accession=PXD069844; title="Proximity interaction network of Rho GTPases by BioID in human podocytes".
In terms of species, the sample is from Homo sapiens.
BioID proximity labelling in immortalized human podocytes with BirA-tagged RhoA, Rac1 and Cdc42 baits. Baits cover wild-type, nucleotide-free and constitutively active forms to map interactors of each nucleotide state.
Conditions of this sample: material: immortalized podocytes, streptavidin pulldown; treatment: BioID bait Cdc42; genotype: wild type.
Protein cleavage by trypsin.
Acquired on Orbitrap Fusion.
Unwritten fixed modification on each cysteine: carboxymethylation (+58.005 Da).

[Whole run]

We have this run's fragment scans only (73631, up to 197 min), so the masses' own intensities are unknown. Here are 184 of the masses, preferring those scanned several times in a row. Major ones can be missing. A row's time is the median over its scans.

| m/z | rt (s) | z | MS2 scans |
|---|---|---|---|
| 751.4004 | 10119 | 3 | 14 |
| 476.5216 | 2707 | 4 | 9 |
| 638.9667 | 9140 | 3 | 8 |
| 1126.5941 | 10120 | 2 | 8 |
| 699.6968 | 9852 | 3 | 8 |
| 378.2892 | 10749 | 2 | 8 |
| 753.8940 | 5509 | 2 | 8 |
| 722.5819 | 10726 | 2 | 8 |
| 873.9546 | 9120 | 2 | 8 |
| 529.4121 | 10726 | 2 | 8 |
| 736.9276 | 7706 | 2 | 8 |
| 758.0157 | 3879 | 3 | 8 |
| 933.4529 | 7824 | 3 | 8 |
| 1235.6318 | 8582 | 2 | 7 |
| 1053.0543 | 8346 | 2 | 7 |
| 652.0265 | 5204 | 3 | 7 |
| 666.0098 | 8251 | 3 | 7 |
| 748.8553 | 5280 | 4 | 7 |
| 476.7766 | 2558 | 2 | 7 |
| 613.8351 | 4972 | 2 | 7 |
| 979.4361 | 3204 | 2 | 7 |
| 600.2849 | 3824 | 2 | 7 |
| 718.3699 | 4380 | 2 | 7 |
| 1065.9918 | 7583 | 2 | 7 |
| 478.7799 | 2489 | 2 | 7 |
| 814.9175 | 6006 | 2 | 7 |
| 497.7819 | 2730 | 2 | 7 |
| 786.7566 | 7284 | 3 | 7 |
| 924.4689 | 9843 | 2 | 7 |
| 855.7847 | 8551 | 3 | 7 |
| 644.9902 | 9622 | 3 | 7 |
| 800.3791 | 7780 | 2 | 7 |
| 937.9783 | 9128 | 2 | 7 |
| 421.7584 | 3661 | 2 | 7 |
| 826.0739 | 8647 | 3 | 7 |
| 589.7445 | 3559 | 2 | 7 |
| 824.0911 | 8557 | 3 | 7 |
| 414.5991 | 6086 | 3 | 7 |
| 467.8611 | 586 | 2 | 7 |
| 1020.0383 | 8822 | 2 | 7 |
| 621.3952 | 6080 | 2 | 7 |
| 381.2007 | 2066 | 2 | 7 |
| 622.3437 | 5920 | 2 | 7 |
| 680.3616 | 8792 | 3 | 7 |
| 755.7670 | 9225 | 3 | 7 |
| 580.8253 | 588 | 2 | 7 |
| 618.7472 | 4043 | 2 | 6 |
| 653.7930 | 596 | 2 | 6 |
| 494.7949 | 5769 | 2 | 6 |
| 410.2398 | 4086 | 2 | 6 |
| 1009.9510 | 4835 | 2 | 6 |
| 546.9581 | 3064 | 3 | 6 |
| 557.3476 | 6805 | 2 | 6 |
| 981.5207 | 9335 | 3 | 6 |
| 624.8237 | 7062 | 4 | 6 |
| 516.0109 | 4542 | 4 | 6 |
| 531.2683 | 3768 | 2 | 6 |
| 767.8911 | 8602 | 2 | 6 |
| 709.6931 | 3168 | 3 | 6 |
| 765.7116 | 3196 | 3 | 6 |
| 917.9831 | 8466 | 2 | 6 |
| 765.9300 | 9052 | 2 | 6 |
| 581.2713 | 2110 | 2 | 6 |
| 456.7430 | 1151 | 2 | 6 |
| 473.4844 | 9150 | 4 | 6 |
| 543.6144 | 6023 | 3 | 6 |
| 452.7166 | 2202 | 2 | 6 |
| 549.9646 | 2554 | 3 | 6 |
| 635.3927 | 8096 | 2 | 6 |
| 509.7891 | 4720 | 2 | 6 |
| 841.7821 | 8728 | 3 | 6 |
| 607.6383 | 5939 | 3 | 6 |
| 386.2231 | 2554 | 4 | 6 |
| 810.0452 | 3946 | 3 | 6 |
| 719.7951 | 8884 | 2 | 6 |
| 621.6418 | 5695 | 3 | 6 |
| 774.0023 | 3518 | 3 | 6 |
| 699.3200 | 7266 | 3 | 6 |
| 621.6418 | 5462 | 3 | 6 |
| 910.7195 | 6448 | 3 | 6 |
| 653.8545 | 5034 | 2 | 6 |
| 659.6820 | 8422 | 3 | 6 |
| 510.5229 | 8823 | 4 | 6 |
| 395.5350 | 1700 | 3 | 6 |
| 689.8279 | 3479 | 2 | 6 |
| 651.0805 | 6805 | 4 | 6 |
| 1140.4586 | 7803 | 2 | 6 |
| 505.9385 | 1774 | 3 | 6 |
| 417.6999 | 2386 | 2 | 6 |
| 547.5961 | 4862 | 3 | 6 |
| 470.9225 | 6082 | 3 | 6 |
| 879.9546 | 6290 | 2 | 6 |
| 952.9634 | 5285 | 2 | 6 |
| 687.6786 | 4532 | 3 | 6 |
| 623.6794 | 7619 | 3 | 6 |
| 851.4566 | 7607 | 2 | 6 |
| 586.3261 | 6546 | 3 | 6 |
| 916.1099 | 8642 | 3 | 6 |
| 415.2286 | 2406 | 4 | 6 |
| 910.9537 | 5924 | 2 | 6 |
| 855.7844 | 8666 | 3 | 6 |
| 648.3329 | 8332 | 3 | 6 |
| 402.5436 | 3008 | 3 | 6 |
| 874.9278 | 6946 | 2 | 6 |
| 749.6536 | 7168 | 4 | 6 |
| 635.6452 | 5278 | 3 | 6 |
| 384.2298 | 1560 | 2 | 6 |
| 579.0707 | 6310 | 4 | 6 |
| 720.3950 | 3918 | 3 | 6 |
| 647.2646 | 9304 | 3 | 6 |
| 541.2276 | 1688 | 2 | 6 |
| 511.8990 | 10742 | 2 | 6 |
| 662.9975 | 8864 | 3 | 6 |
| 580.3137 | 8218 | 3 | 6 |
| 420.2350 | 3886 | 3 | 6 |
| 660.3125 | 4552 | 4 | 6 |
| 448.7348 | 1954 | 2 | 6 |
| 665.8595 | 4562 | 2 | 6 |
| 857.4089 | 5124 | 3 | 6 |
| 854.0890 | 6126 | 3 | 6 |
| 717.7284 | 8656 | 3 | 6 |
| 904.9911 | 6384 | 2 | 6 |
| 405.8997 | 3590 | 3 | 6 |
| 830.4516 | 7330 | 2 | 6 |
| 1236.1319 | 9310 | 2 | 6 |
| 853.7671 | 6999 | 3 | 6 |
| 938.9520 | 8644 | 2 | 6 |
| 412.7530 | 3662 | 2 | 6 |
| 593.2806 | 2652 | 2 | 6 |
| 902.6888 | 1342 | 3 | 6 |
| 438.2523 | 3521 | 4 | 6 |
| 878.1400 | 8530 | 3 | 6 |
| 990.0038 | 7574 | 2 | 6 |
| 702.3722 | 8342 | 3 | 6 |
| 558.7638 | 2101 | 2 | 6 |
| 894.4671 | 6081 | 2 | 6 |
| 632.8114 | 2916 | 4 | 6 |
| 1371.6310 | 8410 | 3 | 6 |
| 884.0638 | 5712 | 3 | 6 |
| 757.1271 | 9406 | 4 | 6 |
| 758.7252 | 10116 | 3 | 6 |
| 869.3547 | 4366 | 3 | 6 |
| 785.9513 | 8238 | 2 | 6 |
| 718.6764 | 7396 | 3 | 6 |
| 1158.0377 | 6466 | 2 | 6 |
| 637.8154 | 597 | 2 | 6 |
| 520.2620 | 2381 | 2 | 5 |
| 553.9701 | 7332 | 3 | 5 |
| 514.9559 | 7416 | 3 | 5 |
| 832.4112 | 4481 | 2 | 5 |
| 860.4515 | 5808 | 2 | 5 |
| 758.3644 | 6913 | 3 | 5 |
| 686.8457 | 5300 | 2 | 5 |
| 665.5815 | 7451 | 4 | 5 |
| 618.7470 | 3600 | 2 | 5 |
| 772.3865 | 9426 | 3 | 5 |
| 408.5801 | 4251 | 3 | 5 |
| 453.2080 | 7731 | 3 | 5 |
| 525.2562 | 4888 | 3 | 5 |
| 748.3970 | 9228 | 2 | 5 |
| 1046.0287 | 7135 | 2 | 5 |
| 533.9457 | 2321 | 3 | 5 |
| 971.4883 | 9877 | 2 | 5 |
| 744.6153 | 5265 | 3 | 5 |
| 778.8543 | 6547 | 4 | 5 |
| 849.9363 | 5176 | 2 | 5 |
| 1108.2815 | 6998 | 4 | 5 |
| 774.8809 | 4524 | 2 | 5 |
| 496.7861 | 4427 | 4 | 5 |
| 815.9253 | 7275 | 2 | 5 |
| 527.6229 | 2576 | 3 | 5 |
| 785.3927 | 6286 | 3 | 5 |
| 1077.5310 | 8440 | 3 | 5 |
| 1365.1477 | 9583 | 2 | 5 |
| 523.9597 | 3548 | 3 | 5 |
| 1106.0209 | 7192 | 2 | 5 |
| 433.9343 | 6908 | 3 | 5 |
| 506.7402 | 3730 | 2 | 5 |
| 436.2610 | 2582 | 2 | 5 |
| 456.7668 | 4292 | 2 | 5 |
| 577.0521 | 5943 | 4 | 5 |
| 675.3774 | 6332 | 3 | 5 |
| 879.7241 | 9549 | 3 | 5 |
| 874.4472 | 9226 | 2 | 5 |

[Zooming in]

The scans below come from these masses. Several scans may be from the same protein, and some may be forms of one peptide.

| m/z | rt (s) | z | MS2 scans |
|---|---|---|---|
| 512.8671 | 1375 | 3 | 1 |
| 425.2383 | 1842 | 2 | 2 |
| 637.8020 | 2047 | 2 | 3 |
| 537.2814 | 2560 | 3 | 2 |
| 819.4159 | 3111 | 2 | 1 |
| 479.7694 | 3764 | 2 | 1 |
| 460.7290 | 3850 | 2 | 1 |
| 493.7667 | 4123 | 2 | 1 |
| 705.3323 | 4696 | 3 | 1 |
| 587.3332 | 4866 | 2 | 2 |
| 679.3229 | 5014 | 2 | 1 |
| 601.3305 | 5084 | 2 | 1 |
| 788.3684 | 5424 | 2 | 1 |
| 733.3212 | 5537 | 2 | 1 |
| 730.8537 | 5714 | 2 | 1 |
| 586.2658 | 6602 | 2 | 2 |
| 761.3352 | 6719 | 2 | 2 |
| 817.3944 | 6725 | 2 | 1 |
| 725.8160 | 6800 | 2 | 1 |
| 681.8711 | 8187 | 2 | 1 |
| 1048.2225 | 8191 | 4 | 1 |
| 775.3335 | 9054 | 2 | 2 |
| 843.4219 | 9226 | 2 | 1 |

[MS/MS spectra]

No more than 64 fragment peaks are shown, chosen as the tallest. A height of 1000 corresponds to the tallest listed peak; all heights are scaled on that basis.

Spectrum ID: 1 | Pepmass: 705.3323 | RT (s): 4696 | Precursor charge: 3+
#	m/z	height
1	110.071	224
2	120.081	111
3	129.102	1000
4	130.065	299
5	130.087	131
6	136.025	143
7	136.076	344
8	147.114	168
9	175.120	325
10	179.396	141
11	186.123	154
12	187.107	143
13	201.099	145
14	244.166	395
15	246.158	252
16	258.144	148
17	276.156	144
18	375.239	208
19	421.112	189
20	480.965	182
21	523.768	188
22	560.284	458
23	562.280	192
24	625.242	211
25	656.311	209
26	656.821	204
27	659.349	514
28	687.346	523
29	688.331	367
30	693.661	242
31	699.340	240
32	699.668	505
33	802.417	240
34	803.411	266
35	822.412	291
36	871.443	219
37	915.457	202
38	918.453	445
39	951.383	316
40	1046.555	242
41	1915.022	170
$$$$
Proposed peptides: unassigned

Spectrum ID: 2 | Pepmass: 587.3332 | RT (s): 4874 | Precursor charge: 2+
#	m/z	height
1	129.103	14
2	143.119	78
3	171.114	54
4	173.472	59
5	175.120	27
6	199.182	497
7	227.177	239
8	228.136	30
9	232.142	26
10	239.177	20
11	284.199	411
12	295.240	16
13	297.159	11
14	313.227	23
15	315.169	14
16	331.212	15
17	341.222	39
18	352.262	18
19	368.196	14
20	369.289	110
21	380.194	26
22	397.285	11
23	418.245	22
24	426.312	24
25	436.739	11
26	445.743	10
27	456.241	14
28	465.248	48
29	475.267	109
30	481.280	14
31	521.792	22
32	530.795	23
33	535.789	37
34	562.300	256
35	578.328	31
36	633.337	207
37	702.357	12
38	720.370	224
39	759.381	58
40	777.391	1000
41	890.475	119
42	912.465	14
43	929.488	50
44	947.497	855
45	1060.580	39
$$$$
Proposed peptides:
1. LLGLGSASGSVGR (0.99)
Source protein: Multiple myeloma tumor-associated protein 2 (MMTAG2, Q9BU76)
Fragment annotation: {"y1": 175.120, "y2": 232.142, "y3": 331.212, "y4": 418.245, "y5": 475.267, "y6": 562.300, "y7": 633.337, "y8": 720.370, "y9": 777.391, "y10": 890.475, "y10^2+": 445.743, "y11": 947.497, "y12": 1060.580, "y12^2+": 530.795, "b2": 227.177, "b3": 284.199, "b4": 397.285, "y8-18": 702.357, "y9-18": 759.381, "y9-18^2+": 380.194, "y10-18^2+": 436.739, "y11-18": 929.488, "y11-18^2+": 465.248, "y12-18^2+": 521.792, "a2": 199.182, "a4": 369.289, "parent-18^2+": 578.328, "int LG-28": 143.119, "int LG": 171.114, "int GLG": 228.136, "int GLGS": 315.169, "int LGLG": 341.222}

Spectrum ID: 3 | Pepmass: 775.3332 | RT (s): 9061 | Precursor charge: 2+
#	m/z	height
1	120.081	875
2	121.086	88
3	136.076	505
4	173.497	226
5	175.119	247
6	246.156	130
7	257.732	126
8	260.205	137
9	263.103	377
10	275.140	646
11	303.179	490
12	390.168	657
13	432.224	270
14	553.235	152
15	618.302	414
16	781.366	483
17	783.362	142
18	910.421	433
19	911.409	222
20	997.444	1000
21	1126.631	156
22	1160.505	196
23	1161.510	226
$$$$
Proposed peptides:
1. [Formyl]-VFDYSEYWEGAR (0.90)
Source protein: Pyruvate carboxylase, mitochondrial (PC, P11498)
Fragment annotation: {"y1": 175.119, "y2": 246.156, "y3": 303.179, "y4": 432.224, "y5": 618.302, "y6": 781.366, "y8": 997.444, "y9": 1160.505, "b2": 275.140, "b3": 390.168, "b4": 553.235, "int FD": 263.103, "imm. F": 120.081, "imm. Y": 136.076, "y9 isotope": 1161.510}

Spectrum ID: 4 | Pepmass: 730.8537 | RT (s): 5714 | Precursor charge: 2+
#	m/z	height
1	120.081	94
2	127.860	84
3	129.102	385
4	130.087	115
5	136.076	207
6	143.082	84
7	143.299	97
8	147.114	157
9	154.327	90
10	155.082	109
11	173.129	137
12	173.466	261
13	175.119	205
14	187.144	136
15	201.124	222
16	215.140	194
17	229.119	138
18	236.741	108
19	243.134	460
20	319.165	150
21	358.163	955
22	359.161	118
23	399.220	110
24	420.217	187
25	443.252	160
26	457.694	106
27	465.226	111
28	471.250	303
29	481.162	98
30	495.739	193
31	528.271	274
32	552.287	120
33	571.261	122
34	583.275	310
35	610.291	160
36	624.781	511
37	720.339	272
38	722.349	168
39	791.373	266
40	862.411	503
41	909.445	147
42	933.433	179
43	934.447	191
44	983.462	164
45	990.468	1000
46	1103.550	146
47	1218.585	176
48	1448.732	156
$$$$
Proposed peptides:
1. [Formyl]-TIDLGAAAHYTGDK (0.80)
2. T[Formyl]IDLGAAAHYTGDK (0.05)
Localization is not certain.
Source protein: Clathrin interactor 1 (CLINT1, Q14677)
Fragment annotation (best match): {"y1": 147.114, "y3": 319.165, "y4": 420.217, "y5": 583.275, "y6": 720.339, "y7": 791.373, "y8": 862.411, "y10": 990.468, "y10^2+": 495.739, "y11": 1103.550, "y11^2+": 552.287, "y12": 1218.585, "b2": 243.134, "b3": 358.163, "b4": 471.250, "b5": 528.271, "y1-18": 129.102, "y1-17": 130.087, "a2": 215.140, "a4": 443.252, "parent-17^2+": 722.349, "int AA": 143.082, "int ID-28": 201.124, "int ID": 229.119, "imm. Y": 136.076}

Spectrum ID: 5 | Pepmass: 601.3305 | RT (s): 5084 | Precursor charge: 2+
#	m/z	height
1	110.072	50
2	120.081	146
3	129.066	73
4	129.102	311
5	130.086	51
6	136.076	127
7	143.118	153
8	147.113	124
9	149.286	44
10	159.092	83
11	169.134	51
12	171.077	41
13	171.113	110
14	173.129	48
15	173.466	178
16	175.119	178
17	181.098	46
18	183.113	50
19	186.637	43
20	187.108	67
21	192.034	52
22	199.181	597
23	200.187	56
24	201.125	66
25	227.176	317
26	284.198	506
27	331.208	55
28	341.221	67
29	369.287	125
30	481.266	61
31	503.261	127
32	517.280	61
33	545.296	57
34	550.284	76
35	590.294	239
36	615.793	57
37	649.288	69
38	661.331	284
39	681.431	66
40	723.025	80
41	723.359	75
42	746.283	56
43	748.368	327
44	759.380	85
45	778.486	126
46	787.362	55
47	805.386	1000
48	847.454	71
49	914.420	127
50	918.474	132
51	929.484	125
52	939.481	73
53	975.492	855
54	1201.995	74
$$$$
Relative to scan 2, the neutral mass is about 27.99 Da heavier. Shared peaks include that scan's b2, b3, y1 and y3. Shifted by that mass: scan 2's y5 to 503.261, y6 to 590.294, y7 to 661.331, y8 to 748.368, y9 to 805.386.
Proposed peptides:
1. LLGLGSASGS[Formyl]VGR (0.85)
Source protein: Multiple myeloma tumor-associated protein 2 (MMTAG2, Q9BU76)
Fragment annotation: {"y1": 175.119, "y3": 331.208, "y5": 503.261, "y6": 590.294, "y7": 661.331, "y8": 748.368, "y9": 805.386, "y10": 918.474, "y11": 975.492, "b2": 227.176, "b3": 284.198, "y9-18": 787.362, "a2": 199.181, "int LG-28": 143.118, "int LG": 171.113, "int LGLG": 341.221, "a2 isotope": 200.187}

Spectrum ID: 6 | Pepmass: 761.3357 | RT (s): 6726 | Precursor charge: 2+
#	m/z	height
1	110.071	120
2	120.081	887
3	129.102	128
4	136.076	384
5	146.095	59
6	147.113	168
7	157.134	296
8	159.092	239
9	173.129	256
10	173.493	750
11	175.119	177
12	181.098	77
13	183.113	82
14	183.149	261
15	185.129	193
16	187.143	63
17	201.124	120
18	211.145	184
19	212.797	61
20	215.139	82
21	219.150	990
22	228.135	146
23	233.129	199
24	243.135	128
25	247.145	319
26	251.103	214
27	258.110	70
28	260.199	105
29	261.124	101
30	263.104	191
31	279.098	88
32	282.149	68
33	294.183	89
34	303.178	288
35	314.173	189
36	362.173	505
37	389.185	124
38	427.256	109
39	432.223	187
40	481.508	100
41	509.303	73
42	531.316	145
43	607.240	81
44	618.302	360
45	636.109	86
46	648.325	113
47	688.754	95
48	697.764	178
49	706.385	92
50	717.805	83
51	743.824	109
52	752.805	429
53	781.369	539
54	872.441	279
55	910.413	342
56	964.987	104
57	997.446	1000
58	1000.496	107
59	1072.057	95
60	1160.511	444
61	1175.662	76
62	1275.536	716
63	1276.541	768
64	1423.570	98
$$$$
Compared with scan 3, this peptide measures about 28.00 Da lighter. Recurring here: scan 3's y1, y3, y4, y5, y6, y8 and y9. Shifted by that mass: that scan's b2 to 247.145, b3 to 362.173.
Proposed peptides:
1. VFDYSEYWEGAR (0.99)
Source protein: Pyruvate carboxylase, mitochondrial (PC, P11498)
Fragment annotation: {"y1": 175.119, "y3": 303.178, "y4": 432.223, "y5": 618.302, "y6": 781.369, "y7": 910.413, "y8": 997.446, "y9": 1160.511, "y10": 1275.536, "b2": 247.145, "b3": 362.173, "b10": 1276.541, "a2": 219.150, "int YS": 251.103, "int EGA": 258.110, "int FD": 263.104, "int DY": 279.098, "imm. F": 120.081, "imm. Y": 136.076, "imm. W": 159.092}

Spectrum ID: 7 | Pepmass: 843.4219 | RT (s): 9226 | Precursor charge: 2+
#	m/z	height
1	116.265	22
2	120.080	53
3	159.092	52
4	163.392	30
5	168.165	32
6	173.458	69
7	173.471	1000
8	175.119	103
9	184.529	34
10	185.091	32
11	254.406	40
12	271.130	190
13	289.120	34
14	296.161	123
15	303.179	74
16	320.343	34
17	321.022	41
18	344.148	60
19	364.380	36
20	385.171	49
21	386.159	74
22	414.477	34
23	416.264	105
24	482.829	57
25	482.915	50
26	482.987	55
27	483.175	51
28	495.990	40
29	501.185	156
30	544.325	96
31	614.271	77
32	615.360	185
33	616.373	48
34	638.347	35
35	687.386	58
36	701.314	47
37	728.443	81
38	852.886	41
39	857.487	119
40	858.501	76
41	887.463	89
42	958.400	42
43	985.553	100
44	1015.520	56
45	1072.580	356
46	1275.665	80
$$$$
Proposed peptides:
1. [Formyl]-ELDDISQEIAQLQR (0.90)
Source protein: Epidermal growth factor receptor substrate 15-like 1 (EPS15L1, Q9UBC2)
Fragment annotation: {"y1": 175.119, "y2": 303.179, "y3": 416.264, "y4": 544.325, "y5": 615.360, "y6": 728.443, "y7": 857.487, "y8": 985.553, "y9": 1072.580, "b2": 271.130, "b3": 386.159, "b4": 501.185, "b5": 614.271, "b8": 958.400, "b4-18": 483.175, "int LDD": 344.148}

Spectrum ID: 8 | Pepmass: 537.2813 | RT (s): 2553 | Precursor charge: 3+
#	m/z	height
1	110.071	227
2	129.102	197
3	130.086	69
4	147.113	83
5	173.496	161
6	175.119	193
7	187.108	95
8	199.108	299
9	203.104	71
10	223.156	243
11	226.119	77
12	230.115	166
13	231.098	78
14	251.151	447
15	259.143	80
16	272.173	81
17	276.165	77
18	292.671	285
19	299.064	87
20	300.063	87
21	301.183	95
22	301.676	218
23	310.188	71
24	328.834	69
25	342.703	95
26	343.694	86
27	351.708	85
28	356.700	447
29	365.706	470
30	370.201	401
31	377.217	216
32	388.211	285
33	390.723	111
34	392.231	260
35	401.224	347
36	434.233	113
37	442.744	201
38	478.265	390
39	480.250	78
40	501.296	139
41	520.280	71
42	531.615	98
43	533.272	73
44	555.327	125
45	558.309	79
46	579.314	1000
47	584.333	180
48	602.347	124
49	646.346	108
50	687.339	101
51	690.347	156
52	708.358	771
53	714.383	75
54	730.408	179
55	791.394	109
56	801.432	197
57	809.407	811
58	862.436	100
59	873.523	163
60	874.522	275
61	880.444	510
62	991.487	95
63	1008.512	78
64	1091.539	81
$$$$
Proposed peptides:
1. HIHITQATETTTTR (0.99)
Source protein: Clathrin interactor 1 (CLINT1, Q14677)
Fragment annotation: {"y1": 175.119, "y2": 276.165, "y3": 377.217, "y4": 478.265, "y5": 579.314, "y6": 708.358, "y7": 809.407, "y8": 880.444, "b2": 251.151, "b3": 388.211, "b4": 501.296, "b5": 602.347, "b5^2+": 301.676, "b6": 730.408, "b6^2+": 365.706, "b7^2+": 401.224, "y2-17": 259.143, "y6-18": 690.347, "y7-18": 791.394, "y8-18": 862.436, "y10-18": 1091.539, "b3-18": 370.201, "b5-18": 584.333, "b5-18^2+": 292.671, "b6-18^2+": 356.700, "b8-18^2+": 442.744, "a2": 223.156, "int TT": 203.104, "int TQ": 230.115, "int TE": 231.098, "imm. H": 110.071}

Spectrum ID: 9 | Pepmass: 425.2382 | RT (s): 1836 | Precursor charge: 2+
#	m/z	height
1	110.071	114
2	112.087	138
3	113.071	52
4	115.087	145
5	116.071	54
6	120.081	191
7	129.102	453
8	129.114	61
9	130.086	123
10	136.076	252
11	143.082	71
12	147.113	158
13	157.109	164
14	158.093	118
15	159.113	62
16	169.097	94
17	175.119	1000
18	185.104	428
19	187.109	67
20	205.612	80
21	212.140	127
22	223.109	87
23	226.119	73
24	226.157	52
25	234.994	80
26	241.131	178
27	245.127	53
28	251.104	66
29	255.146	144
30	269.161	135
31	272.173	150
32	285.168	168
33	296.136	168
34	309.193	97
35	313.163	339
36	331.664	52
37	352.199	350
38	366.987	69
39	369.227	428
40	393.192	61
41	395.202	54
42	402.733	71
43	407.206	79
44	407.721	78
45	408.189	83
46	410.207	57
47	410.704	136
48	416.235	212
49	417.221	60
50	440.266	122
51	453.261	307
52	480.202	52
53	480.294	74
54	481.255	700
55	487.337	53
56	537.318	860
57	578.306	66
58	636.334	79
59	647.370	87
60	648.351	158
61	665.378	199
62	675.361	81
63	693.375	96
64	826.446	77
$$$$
Proposed peptides:
1. [Formyl]-RQPAPPR (0.90)
Source protein: Large ribosomal subunit protein eL21 (RPL21, P46778)
Fragment annotation: {"y1": 175.119, "y2": 272.173, "y3": 369.227, "y4": 440.266, "y5": 537.318, "y5^2+": 269.161, "y6": 665.378, "b1": 185.104, "b2": 313.163, "b4": 481.255, "b4^2+": 241.131, "b5": 578.306, "b6": 675.361, "y1-17": 158.093, "y2-17": 255.146, "y3-17": 352.199, "y6-17": 648.351, "b2-17": 296.136, "b3-17": 393.192, "a1": 157.109, "a2": 285.168, "a4": 453.261, "a6": 647.370, "parent-18^2+": 416.235, "int PA": 169.097, "int QP": 226.119, "imm. R-17": 112.087, "imm. R": 129.114}

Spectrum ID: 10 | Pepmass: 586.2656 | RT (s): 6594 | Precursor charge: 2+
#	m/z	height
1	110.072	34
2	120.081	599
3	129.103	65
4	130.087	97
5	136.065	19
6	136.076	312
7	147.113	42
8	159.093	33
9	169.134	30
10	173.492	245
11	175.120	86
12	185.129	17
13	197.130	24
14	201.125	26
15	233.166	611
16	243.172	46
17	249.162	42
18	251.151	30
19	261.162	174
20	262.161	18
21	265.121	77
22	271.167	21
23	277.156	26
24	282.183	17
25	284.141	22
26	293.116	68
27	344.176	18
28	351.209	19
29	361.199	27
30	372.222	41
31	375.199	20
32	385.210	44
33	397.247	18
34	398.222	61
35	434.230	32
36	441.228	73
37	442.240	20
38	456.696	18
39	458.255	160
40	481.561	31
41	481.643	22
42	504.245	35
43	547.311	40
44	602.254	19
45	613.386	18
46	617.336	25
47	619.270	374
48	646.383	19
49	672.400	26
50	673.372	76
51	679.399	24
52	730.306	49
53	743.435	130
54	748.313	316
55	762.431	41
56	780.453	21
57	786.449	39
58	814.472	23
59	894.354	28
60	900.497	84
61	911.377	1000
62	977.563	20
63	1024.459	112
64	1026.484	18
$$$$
Proposed peptides:
1. FLYECPWR (0.99)
Source protein: Pyruvate carboxylase, mitochondrial (PC, P11498)
Fragment annotation: {"y1": 175.120, "y2": 361.199, "y3": 458.255, "y4": 619.270, "y5": 748.313, "y6": 911.377, "y7": 1024.459, "b2": 261.162, "y2-17": 344.176, "y3-17": 441.228, "y5-18": 730.306, "y6-17": 894.354, "a2": 233.166, "int LY-28": 249.162, "int YE-28": 265.121, "int LY": 277.156, "int PW": 284.141, "int YE": 293.116, "imm. F": 120.081, "imm. Y": 136.076, "imm. W": 159.093}
Further peaks fit a co-eluting peptide: IHFPLATYAPVISAEK (3+, m/z 586.33): y1 147.113, b2 251.151, b3 398.222, y4 434.230, y5 547.311, y6 646.383, b6 679.399, y7 743.435, y8 814.472

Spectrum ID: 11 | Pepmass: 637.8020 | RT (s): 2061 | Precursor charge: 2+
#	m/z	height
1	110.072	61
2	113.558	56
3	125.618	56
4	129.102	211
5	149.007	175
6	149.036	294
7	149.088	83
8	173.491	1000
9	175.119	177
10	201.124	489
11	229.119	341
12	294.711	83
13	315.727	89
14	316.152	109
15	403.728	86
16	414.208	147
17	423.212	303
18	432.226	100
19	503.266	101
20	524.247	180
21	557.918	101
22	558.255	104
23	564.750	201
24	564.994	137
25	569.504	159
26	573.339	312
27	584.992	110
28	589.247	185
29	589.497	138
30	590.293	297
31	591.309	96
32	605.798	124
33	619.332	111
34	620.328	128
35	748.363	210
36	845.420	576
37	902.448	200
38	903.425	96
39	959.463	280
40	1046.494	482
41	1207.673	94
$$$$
Proposed peptides:
1. VESGGPGTSAAS[Formyl]AR (0.85)
Source protein: Multiple myeloma tumor-associated protein 2 (MMTAG2, Q9BU76)
Fragment annotation: {"y1": 175.119, "y4": 432.226, "y5": 503.266, "y6": 590.293, "y8": 748.363, "y9": 845.420, "y9^2+": 423.212, "y10": 902.448, "y11": 959.463, "y12": 1046.494, "b2": 229.119, "b3": 316.152, "y4-18": 414.208, "a2": 201.124}

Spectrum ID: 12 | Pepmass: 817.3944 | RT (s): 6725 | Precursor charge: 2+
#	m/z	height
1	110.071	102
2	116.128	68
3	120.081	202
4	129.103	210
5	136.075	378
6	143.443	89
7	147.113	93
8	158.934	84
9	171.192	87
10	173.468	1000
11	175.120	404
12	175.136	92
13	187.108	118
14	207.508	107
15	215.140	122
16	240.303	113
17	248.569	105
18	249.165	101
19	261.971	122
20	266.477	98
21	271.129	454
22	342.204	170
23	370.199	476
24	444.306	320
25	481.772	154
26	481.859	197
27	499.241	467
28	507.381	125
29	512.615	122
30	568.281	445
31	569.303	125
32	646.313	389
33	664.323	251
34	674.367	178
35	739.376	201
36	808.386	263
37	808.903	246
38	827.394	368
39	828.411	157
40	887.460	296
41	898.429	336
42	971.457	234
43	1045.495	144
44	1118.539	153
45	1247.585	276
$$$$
Proposed peptides:
1. [Formyl]-ELVEFAQDDDRLR (0.90)
Source protein: Clathrin interactor 1 (CLINT1, Q14677)
Fragment annotation: {"y1": 175.120, "y3": 444.306, "y5": 674.367, "y9^2+": 568.281, "b2": 271.129, "b3": 370.199, "b4": 499.241, "b5": 646.313, "y8-17": 971.457, "y9-17": 1118.539, "b7-18": 827.394, "a3": 342.204, "parent-18^2+": 808.386, "imm. F": 120.081}

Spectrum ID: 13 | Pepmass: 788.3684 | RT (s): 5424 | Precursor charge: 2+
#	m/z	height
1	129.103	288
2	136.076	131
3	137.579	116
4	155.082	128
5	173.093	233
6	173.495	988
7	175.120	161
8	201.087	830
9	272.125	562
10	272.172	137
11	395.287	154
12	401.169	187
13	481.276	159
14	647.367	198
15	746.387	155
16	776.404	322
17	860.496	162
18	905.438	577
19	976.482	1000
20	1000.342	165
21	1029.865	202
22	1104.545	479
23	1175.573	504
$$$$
Proposed peptides:
1. AEAEAQAEELS[Formyl]FPR (0.85)
Source protein: Pyruvate carboxylase, mitochondrial (PC, P11498)
Fragment annotation: {"y1": 175.120, "y2": 272.172, "y6": 776.404, "y7": 905.438, "y8": 976.482, "y9": 1104.545, "y10": 1175.573, "b2": 201.087, "b3": 272.125, "b4": 401.169, "a2": 173.093}

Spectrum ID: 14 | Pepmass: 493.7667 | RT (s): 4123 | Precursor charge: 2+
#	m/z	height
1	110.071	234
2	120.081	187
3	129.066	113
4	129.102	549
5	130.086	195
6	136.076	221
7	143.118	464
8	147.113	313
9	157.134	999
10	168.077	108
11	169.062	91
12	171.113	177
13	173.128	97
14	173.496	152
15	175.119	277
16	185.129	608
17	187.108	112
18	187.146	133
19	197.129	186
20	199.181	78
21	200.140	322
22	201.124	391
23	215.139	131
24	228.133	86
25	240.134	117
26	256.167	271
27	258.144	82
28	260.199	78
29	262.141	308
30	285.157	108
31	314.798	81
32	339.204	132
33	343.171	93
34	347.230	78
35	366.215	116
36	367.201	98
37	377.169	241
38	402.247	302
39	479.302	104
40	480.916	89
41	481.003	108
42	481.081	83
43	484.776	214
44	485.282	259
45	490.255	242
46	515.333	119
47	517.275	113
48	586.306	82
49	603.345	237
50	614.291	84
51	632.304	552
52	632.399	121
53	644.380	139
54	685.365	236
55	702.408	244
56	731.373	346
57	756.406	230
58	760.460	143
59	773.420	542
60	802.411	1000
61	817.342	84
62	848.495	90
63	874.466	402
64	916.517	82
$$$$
Proposed peptides:
1. ALAVS[Formyl]DLNR (0.90)
Source protein: Pyruvate carboxylase, mitochondrial (PC, P11498)
Fragment annotation: {"y1": 175.119, "y3": 402.247, "y4": 517.275, "y5": 632.304, "y6": 731.373, "y7": 802.411, "b2": 185.129, "b3": 256.167, "y5-18": 614.291, "a2": 157.134}

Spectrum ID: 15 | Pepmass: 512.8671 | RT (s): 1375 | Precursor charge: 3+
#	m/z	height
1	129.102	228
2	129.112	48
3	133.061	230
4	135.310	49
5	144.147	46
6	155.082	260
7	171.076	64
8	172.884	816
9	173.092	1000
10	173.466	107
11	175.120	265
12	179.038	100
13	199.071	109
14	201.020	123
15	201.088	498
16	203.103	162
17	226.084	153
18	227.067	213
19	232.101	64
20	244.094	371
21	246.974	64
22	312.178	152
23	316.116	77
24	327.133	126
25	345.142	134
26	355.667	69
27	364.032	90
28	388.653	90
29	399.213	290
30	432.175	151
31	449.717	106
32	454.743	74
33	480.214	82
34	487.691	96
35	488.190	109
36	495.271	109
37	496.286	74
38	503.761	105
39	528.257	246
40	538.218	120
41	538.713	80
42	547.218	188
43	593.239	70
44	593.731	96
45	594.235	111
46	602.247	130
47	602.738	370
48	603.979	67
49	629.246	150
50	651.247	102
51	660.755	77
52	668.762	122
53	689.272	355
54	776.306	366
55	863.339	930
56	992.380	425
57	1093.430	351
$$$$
Proposed peptides:
1. AEDQTESSCESHR (0.99)
Source protein: Multiple myeloma tumor-associated protein 2 (MMTAG2, Q9BU76)
Fragment annotation: {"y1": 175.120, "y2": 312.178, "y3": 399.213, "y4": 528.257, "y5": 689.272, "y5^2+": 345.142, "y6": 776.306, "y6^2+": 388.653, "y7": 863.339, "y7^2+": 432.175, "y8": 992.380, "y9": 1093.430, "y9^2+": 547.218, "y11^2+": 668.762, "b2": 201.088, "b3": 316.116, "y8-18^2+": 487.691, "y9-18^2+": 538.218, "y10-18^2+": 602.247, "y10-17^2+": 602.738, "a2": 173.092, "int DQ": 244.094, "y8-18^2+ isotope": 488.190}

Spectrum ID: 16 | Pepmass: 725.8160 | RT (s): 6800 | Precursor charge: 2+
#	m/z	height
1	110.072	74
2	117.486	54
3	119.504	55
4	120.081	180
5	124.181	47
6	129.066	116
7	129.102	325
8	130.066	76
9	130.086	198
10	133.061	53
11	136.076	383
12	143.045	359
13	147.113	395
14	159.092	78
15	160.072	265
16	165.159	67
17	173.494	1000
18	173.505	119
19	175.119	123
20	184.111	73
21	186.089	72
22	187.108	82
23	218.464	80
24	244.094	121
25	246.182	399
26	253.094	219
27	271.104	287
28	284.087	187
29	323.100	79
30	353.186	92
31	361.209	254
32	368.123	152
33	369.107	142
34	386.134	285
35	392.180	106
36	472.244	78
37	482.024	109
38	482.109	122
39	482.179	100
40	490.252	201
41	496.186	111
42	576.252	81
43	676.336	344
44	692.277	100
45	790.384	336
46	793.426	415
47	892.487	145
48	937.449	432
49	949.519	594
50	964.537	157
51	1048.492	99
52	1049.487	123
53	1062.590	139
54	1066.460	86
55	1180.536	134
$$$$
Proposed peptides:
1. [Formyl]-GGQDQFNWEDVK (0.75)
Source protein: Multiple myeloma tumor-associated protein 2 (MMTAG2, Q9BU76), if the peptide is right
Fragment annotation: {"y1": 147.113, "y2": 246.182, "y3": 361.209, "y4": 490.252, "y5": 676.336, "y6": 790.384, "y7": 937.449, "y9": 1180.536, "b2": 143.045, "b3": 271.104, "b4": 386.134, "y1-18": 129.102, "y1-17": 130.086, "y4-18": 472.244, "y8-17": 1048.492, "b3-18": 253.094, "b4-18": 368.123, "b4-17": 369.107, "b5-18": 496.186, "int GQ": 186.089, "int QD": 244.094, "imm. F": 120.081, "imm. W": 159.092, "y8-17 isotope": 1049.487}

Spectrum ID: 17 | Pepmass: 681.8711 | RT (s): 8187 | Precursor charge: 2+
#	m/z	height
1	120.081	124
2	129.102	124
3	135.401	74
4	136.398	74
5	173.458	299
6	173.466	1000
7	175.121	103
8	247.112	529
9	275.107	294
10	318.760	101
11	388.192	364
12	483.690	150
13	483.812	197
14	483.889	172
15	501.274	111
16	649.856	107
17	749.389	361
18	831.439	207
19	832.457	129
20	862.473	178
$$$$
Proposed peptides:
1. CILLIPDIYNK (0.90)
Source protein: Actin-related protein 8 (ACTR8, Q9H981)
Fragment annotation: {"y6": 749.389, "y7": 862.473, "b2": 275.107, "b3": 388.192, "b4": 501.274, "y1-18": 129.102, "a2": 247.112}

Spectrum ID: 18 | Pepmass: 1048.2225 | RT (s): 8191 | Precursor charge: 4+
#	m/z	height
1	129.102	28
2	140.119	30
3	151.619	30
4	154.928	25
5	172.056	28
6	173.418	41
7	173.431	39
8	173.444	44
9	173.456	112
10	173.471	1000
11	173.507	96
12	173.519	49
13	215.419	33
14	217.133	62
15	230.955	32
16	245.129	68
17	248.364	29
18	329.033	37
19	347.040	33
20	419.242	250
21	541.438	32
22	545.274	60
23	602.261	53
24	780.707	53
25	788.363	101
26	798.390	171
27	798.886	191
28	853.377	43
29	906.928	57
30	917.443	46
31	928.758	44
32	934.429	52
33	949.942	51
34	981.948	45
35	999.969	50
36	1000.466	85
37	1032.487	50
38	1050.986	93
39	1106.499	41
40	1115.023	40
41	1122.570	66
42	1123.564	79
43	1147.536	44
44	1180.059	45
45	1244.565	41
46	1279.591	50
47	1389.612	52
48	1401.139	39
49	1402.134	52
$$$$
Proposed peptides:
1. GADPFKGDPFQNDPFAEQQTTSTDPFGGDPFKESDPFR (0.90)
Source protein: Epidermal growth factor receptor substrate 15-like 1 (EPS15L1, Q9UBC2)
Fragment annotation: {"y3": 419.242, "y9": 1122.570, "y14^2+": 798.390, "y17^2+": 949.942, "y18^2+": 1000.466, "y19^2+": 1050.986, "y20^2+": 1115.023, "y25^2+": 1401.139, "y25^3+": 934.429, "b8": 788.363, "b10": 1032.487, "b13": 1389.612, "b32^3+": 1147.536, "y20-17^2+": 1106.499, "int PFKGD": 545.274, "int PFQND": 602.261, "y14^2+ isotope": 798.886, "y9 isotope": 1123.564}

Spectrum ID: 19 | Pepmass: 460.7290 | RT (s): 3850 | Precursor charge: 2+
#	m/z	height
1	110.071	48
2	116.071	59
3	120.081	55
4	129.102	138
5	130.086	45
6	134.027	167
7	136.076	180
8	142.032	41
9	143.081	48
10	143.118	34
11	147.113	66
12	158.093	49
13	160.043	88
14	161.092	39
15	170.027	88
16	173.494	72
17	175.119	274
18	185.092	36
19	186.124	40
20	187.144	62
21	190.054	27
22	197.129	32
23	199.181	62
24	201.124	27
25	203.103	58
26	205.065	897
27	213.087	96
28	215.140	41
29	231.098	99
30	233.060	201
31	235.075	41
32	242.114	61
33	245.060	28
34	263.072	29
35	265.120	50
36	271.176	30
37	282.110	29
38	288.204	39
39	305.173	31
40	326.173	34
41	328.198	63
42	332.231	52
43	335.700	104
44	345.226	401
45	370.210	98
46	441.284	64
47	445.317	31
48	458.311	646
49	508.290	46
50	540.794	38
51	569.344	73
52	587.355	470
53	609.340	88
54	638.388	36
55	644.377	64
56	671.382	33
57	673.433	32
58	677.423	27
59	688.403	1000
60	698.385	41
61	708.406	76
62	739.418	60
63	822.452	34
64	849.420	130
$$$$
Proposed peptides:
1. ACTELGIR (0.99)
Source protein: Pyruvate carboxylase, mitochondrial (PC, P11498)
Fragment annotation: {"y1": 175.119, "y2": 288.204, "y3": 345.226, "y4": 458.311, "y5": 587.355, "y6": 688.403, "y7": 849.420, "b2": 233.060, "y1-17": 158.093, "y2-17": 271.176, "y3-17": 328.198, "y4-17": 441.284, "y5-18": 569.344, "y6-17": 671.382, "y6-18^2+": 335.700, "a2": 205.065, "int TE-28": 203.103, "int TE-18": 213.087, "int TE": 231.098, "int CT-28": 235.075, "int CT-18": 245.060, "int CT": 263.072}

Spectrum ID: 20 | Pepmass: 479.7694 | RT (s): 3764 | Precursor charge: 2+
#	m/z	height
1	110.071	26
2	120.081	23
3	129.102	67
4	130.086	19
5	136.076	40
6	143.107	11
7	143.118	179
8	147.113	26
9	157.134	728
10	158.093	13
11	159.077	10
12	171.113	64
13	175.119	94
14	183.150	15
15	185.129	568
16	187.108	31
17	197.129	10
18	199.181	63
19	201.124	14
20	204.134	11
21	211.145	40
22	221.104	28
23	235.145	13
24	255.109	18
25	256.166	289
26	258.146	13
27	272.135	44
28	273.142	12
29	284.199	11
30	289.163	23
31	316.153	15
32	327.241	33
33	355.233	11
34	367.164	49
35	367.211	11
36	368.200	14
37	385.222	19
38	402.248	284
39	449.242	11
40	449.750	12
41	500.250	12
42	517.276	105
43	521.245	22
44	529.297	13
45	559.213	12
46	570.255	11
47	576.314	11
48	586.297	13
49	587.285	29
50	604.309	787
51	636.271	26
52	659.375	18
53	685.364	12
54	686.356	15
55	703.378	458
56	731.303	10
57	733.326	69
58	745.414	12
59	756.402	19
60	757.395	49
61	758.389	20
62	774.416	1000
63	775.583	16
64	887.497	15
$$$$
Compared with scan 14, the neutral mass is about 27.99 Da lighter. Shared peaks include that scan's b2, b3, y1, y3 and y4. Shifted by that mass: that scan's y5 to 604.309, y6 to 703.378, y7 to 774.416.
Proposed peptides:
1. ALAVSDLNR (0.99)
Source protein: Pyruvate carboxylase, mitochondrial (PC, P11498)
Fragment annotation: {"y1": 175.119, "y2": 289.163, "y3": 402.248, "y4": 517.276, "y5": 604.309, "y6": 703.378, "y7": 774.416, "y8": 887.497, "b2": 185.129, "b3": 256.166, "b4": 355.233, "y1-17": 158.093, "y2-17": 272.135, "y3-17": 385.222, "y4-17": 500.250, "y5-18": 586.297, "y5-17": 587.285, "y6-18": 685.364, "y6-17": 686.356, "y7-18": 756.402, "y7-17": 757.395, "a2": 157.134, "a4": 327.241, "int AV-28": 143.118, "int AV": 171.113, "int VS": 187.108, "int AVS": 258.146, "int LAV": 284.199, "int SDL": 316.153}

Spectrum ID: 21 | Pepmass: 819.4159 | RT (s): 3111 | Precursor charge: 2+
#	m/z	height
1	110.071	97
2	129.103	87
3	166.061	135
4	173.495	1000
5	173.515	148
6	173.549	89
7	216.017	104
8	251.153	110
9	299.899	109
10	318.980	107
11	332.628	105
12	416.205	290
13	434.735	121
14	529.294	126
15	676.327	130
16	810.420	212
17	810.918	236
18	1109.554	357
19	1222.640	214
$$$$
Proposed peptides:
1. [Formyl]-HIHITQATETTTTR (0.35)
Source protein: Clathrin interactor 1 (CLINT1, Q14677), if the peptide is right
Fragment annotation: {"y10": 1109.554, "y11": 1222.640, "b1": 166.061, "b3": 416.205, "b4": 529.294, "a2": 251.153, "parent-18^2+": 810.420, "imm. H": 110.071, "parent-18^2+ isotope": 810.918}

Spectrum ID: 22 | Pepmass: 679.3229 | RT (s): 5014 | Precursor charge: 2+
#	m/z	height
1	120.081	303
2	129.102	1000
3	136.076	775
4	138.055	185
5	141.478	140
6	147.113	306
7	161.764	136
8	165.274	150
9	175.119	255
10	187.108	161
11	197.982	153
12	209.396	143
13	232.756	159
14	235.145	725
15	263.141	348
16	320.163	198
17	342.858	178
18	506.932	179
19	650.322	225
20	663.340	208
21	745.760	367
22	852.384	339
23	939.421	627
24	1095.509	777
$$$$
Proposed peptides:
1. YVGVSSDS[Formyl]VGGFR (0.80)
Source protein: Clathrin interactor 1 (CLINT1, Q14677), if the peptide is right
Fragment annotation: {"y1": 175.119, "y6": 650.322, "y8": 852.384, "y9": 939.421, "y11": 1095.509, "b2": 263.141, "b3": 320.163, "a2": 235.145, "int VS": 187.108, "imm. F": 120.081, "imm. Y": 136.076}

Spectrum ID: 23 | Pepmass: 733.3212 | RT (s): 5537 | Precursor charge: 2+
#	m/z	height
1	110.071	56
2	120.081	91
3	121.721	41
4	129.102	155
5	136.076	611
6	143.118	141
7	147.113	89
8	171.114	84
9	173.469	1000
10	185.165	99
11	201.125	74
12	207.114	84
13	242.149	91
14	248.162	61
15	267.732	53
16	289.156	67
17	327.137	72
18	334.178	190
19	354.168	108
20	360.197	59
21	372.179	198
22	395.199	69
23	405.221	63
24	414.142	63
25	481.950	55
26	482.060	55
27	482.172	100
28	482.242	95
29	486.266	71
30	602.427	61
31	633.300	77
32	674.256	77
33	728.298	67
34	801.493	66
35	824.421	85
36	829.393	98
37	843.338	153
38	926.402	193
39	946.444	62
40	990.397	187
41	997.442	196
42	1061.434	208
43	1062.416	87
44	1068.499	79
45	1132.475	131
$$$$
Proposed peptides:
1. GLYAAFDCTATM[Oxidation]K (0.99)
Source protein: Pyruvate carboxylase, mitochondrial (PC, P11498)
Fragment annotation: {"y1": 147.113, "y3": 395.199, "y6": 728.298, "y7": 843.338, "y8": 990.397, "y9": 1061.434, "y10": 1132.475, "b2": 171.114, "b3": 334.178, "b4": 405.221, "y1-18": 129.102, "y8-64": 926.402, "y9-64": 997.442, "a2": 143.118, "imm. F": 120.081, "imm. Y": 136.076}

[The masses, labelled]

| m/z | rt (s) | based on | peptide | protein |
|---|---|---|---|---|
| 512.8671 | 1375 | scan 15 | AEDQTESSCESHR | MMTAG2 |
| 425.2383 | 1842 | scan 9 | [Formyl]-RQPAPPR | RPL21 |
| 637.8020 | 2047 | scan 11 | VESGGPGTSAAS[Formyl]AR | MMTAG2 |
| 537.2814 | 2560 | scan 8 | HIHITQATETTTTR | CLINT1 |
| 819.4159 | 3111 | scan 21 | [Formyl]-HIHITQATETTTTR (only a guess) | CLINT1, if the peptide is right |
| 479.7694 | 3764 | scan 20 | ALAVSDLNR | PC |
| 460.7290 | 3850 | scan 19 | ACTELGIR | PC |
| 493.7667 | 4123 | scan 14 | ALAVS[Formyl]DLNR | PC |
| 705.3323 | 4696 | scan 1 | no label | - |
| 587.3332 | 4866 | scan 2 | LLGLGSASGSVGR | MMTAG2 |
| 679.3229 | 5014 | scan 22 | YVGVSSDS[Formyl]VGGFR (uncertain) | CLINT1, if the peptide is right |
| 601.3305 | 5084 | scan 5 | LLGLGSASGS[Formyl]VGR | MMTAG2 |
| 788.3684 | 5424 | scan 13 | AEAEAQAEELS[Formyl]FPR | PC |
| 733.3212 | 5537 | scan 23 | GLYAAFDCTATM[Oxidation]K | PC |
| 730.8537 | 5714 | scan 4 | [Formyl]-TIDLGAAAHYTGDK (site uncertain) | CLINT1 |
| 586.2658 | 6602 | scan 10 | FLYECPWR | PC |
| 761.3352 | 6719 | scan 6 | VFDYSEYWEGAR | PC |
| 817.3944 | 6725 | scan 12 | [Formyl]-ELVEFAQDDDRLR | CLINT1 |
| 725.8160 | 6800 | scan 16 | [Formyl]-GGQDQFNWEDVK (uncertain) | MMTAG2, if the peptide is right |
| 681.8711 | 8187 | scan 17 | CILLIPDIYNK | ACTR8 |
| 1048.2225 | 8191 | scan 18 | GADPFKGDPFQNDPFAEQQTTSTDPFGGDPFKESDPFR | EPS15L1 |
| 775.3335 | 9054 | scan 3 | [Formyl]-VFDYSEYWEGAR | PC |
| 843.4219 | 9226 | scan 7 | [Formyl]-ELDDISQEIAQLQR | EPS15L1 |

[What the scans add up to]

- Scans 2, 5, 11 and 15: 3 peptides of Multiple myeloma tumor-associated protein 2 (MMTAG2, Q9BU76). These scans cover residues 118-130, 153-166 and 171-183 of its 263 residues. Scan 16 may belong here too.
- Scans 3, 6, 10, 13, 14, 19, 20 and 23: 6 peptides of Pyruvate carboxylase, mitochondrial (PC, P11498). These scans cover residues 55-62, 618-625, 831-855, 929-942 and 1062-1070 of its 1178 residues.
- Scans 4, 8 and 12: 3 peptides of Clathrin interactor 1 (CLINT1, Q14677). These scans cover residues 134-146, 261-274 and 284-297 of its 625 residues. Scans 21 and 22 may belong here too.
- Scans 7 and 18: 2 peptides of Epidermal growth factor receptor substrate 15-like 1 (EPS15L1, Q9UBC2). These scans cover residues 385-398 and 633-670 of its 864 residues.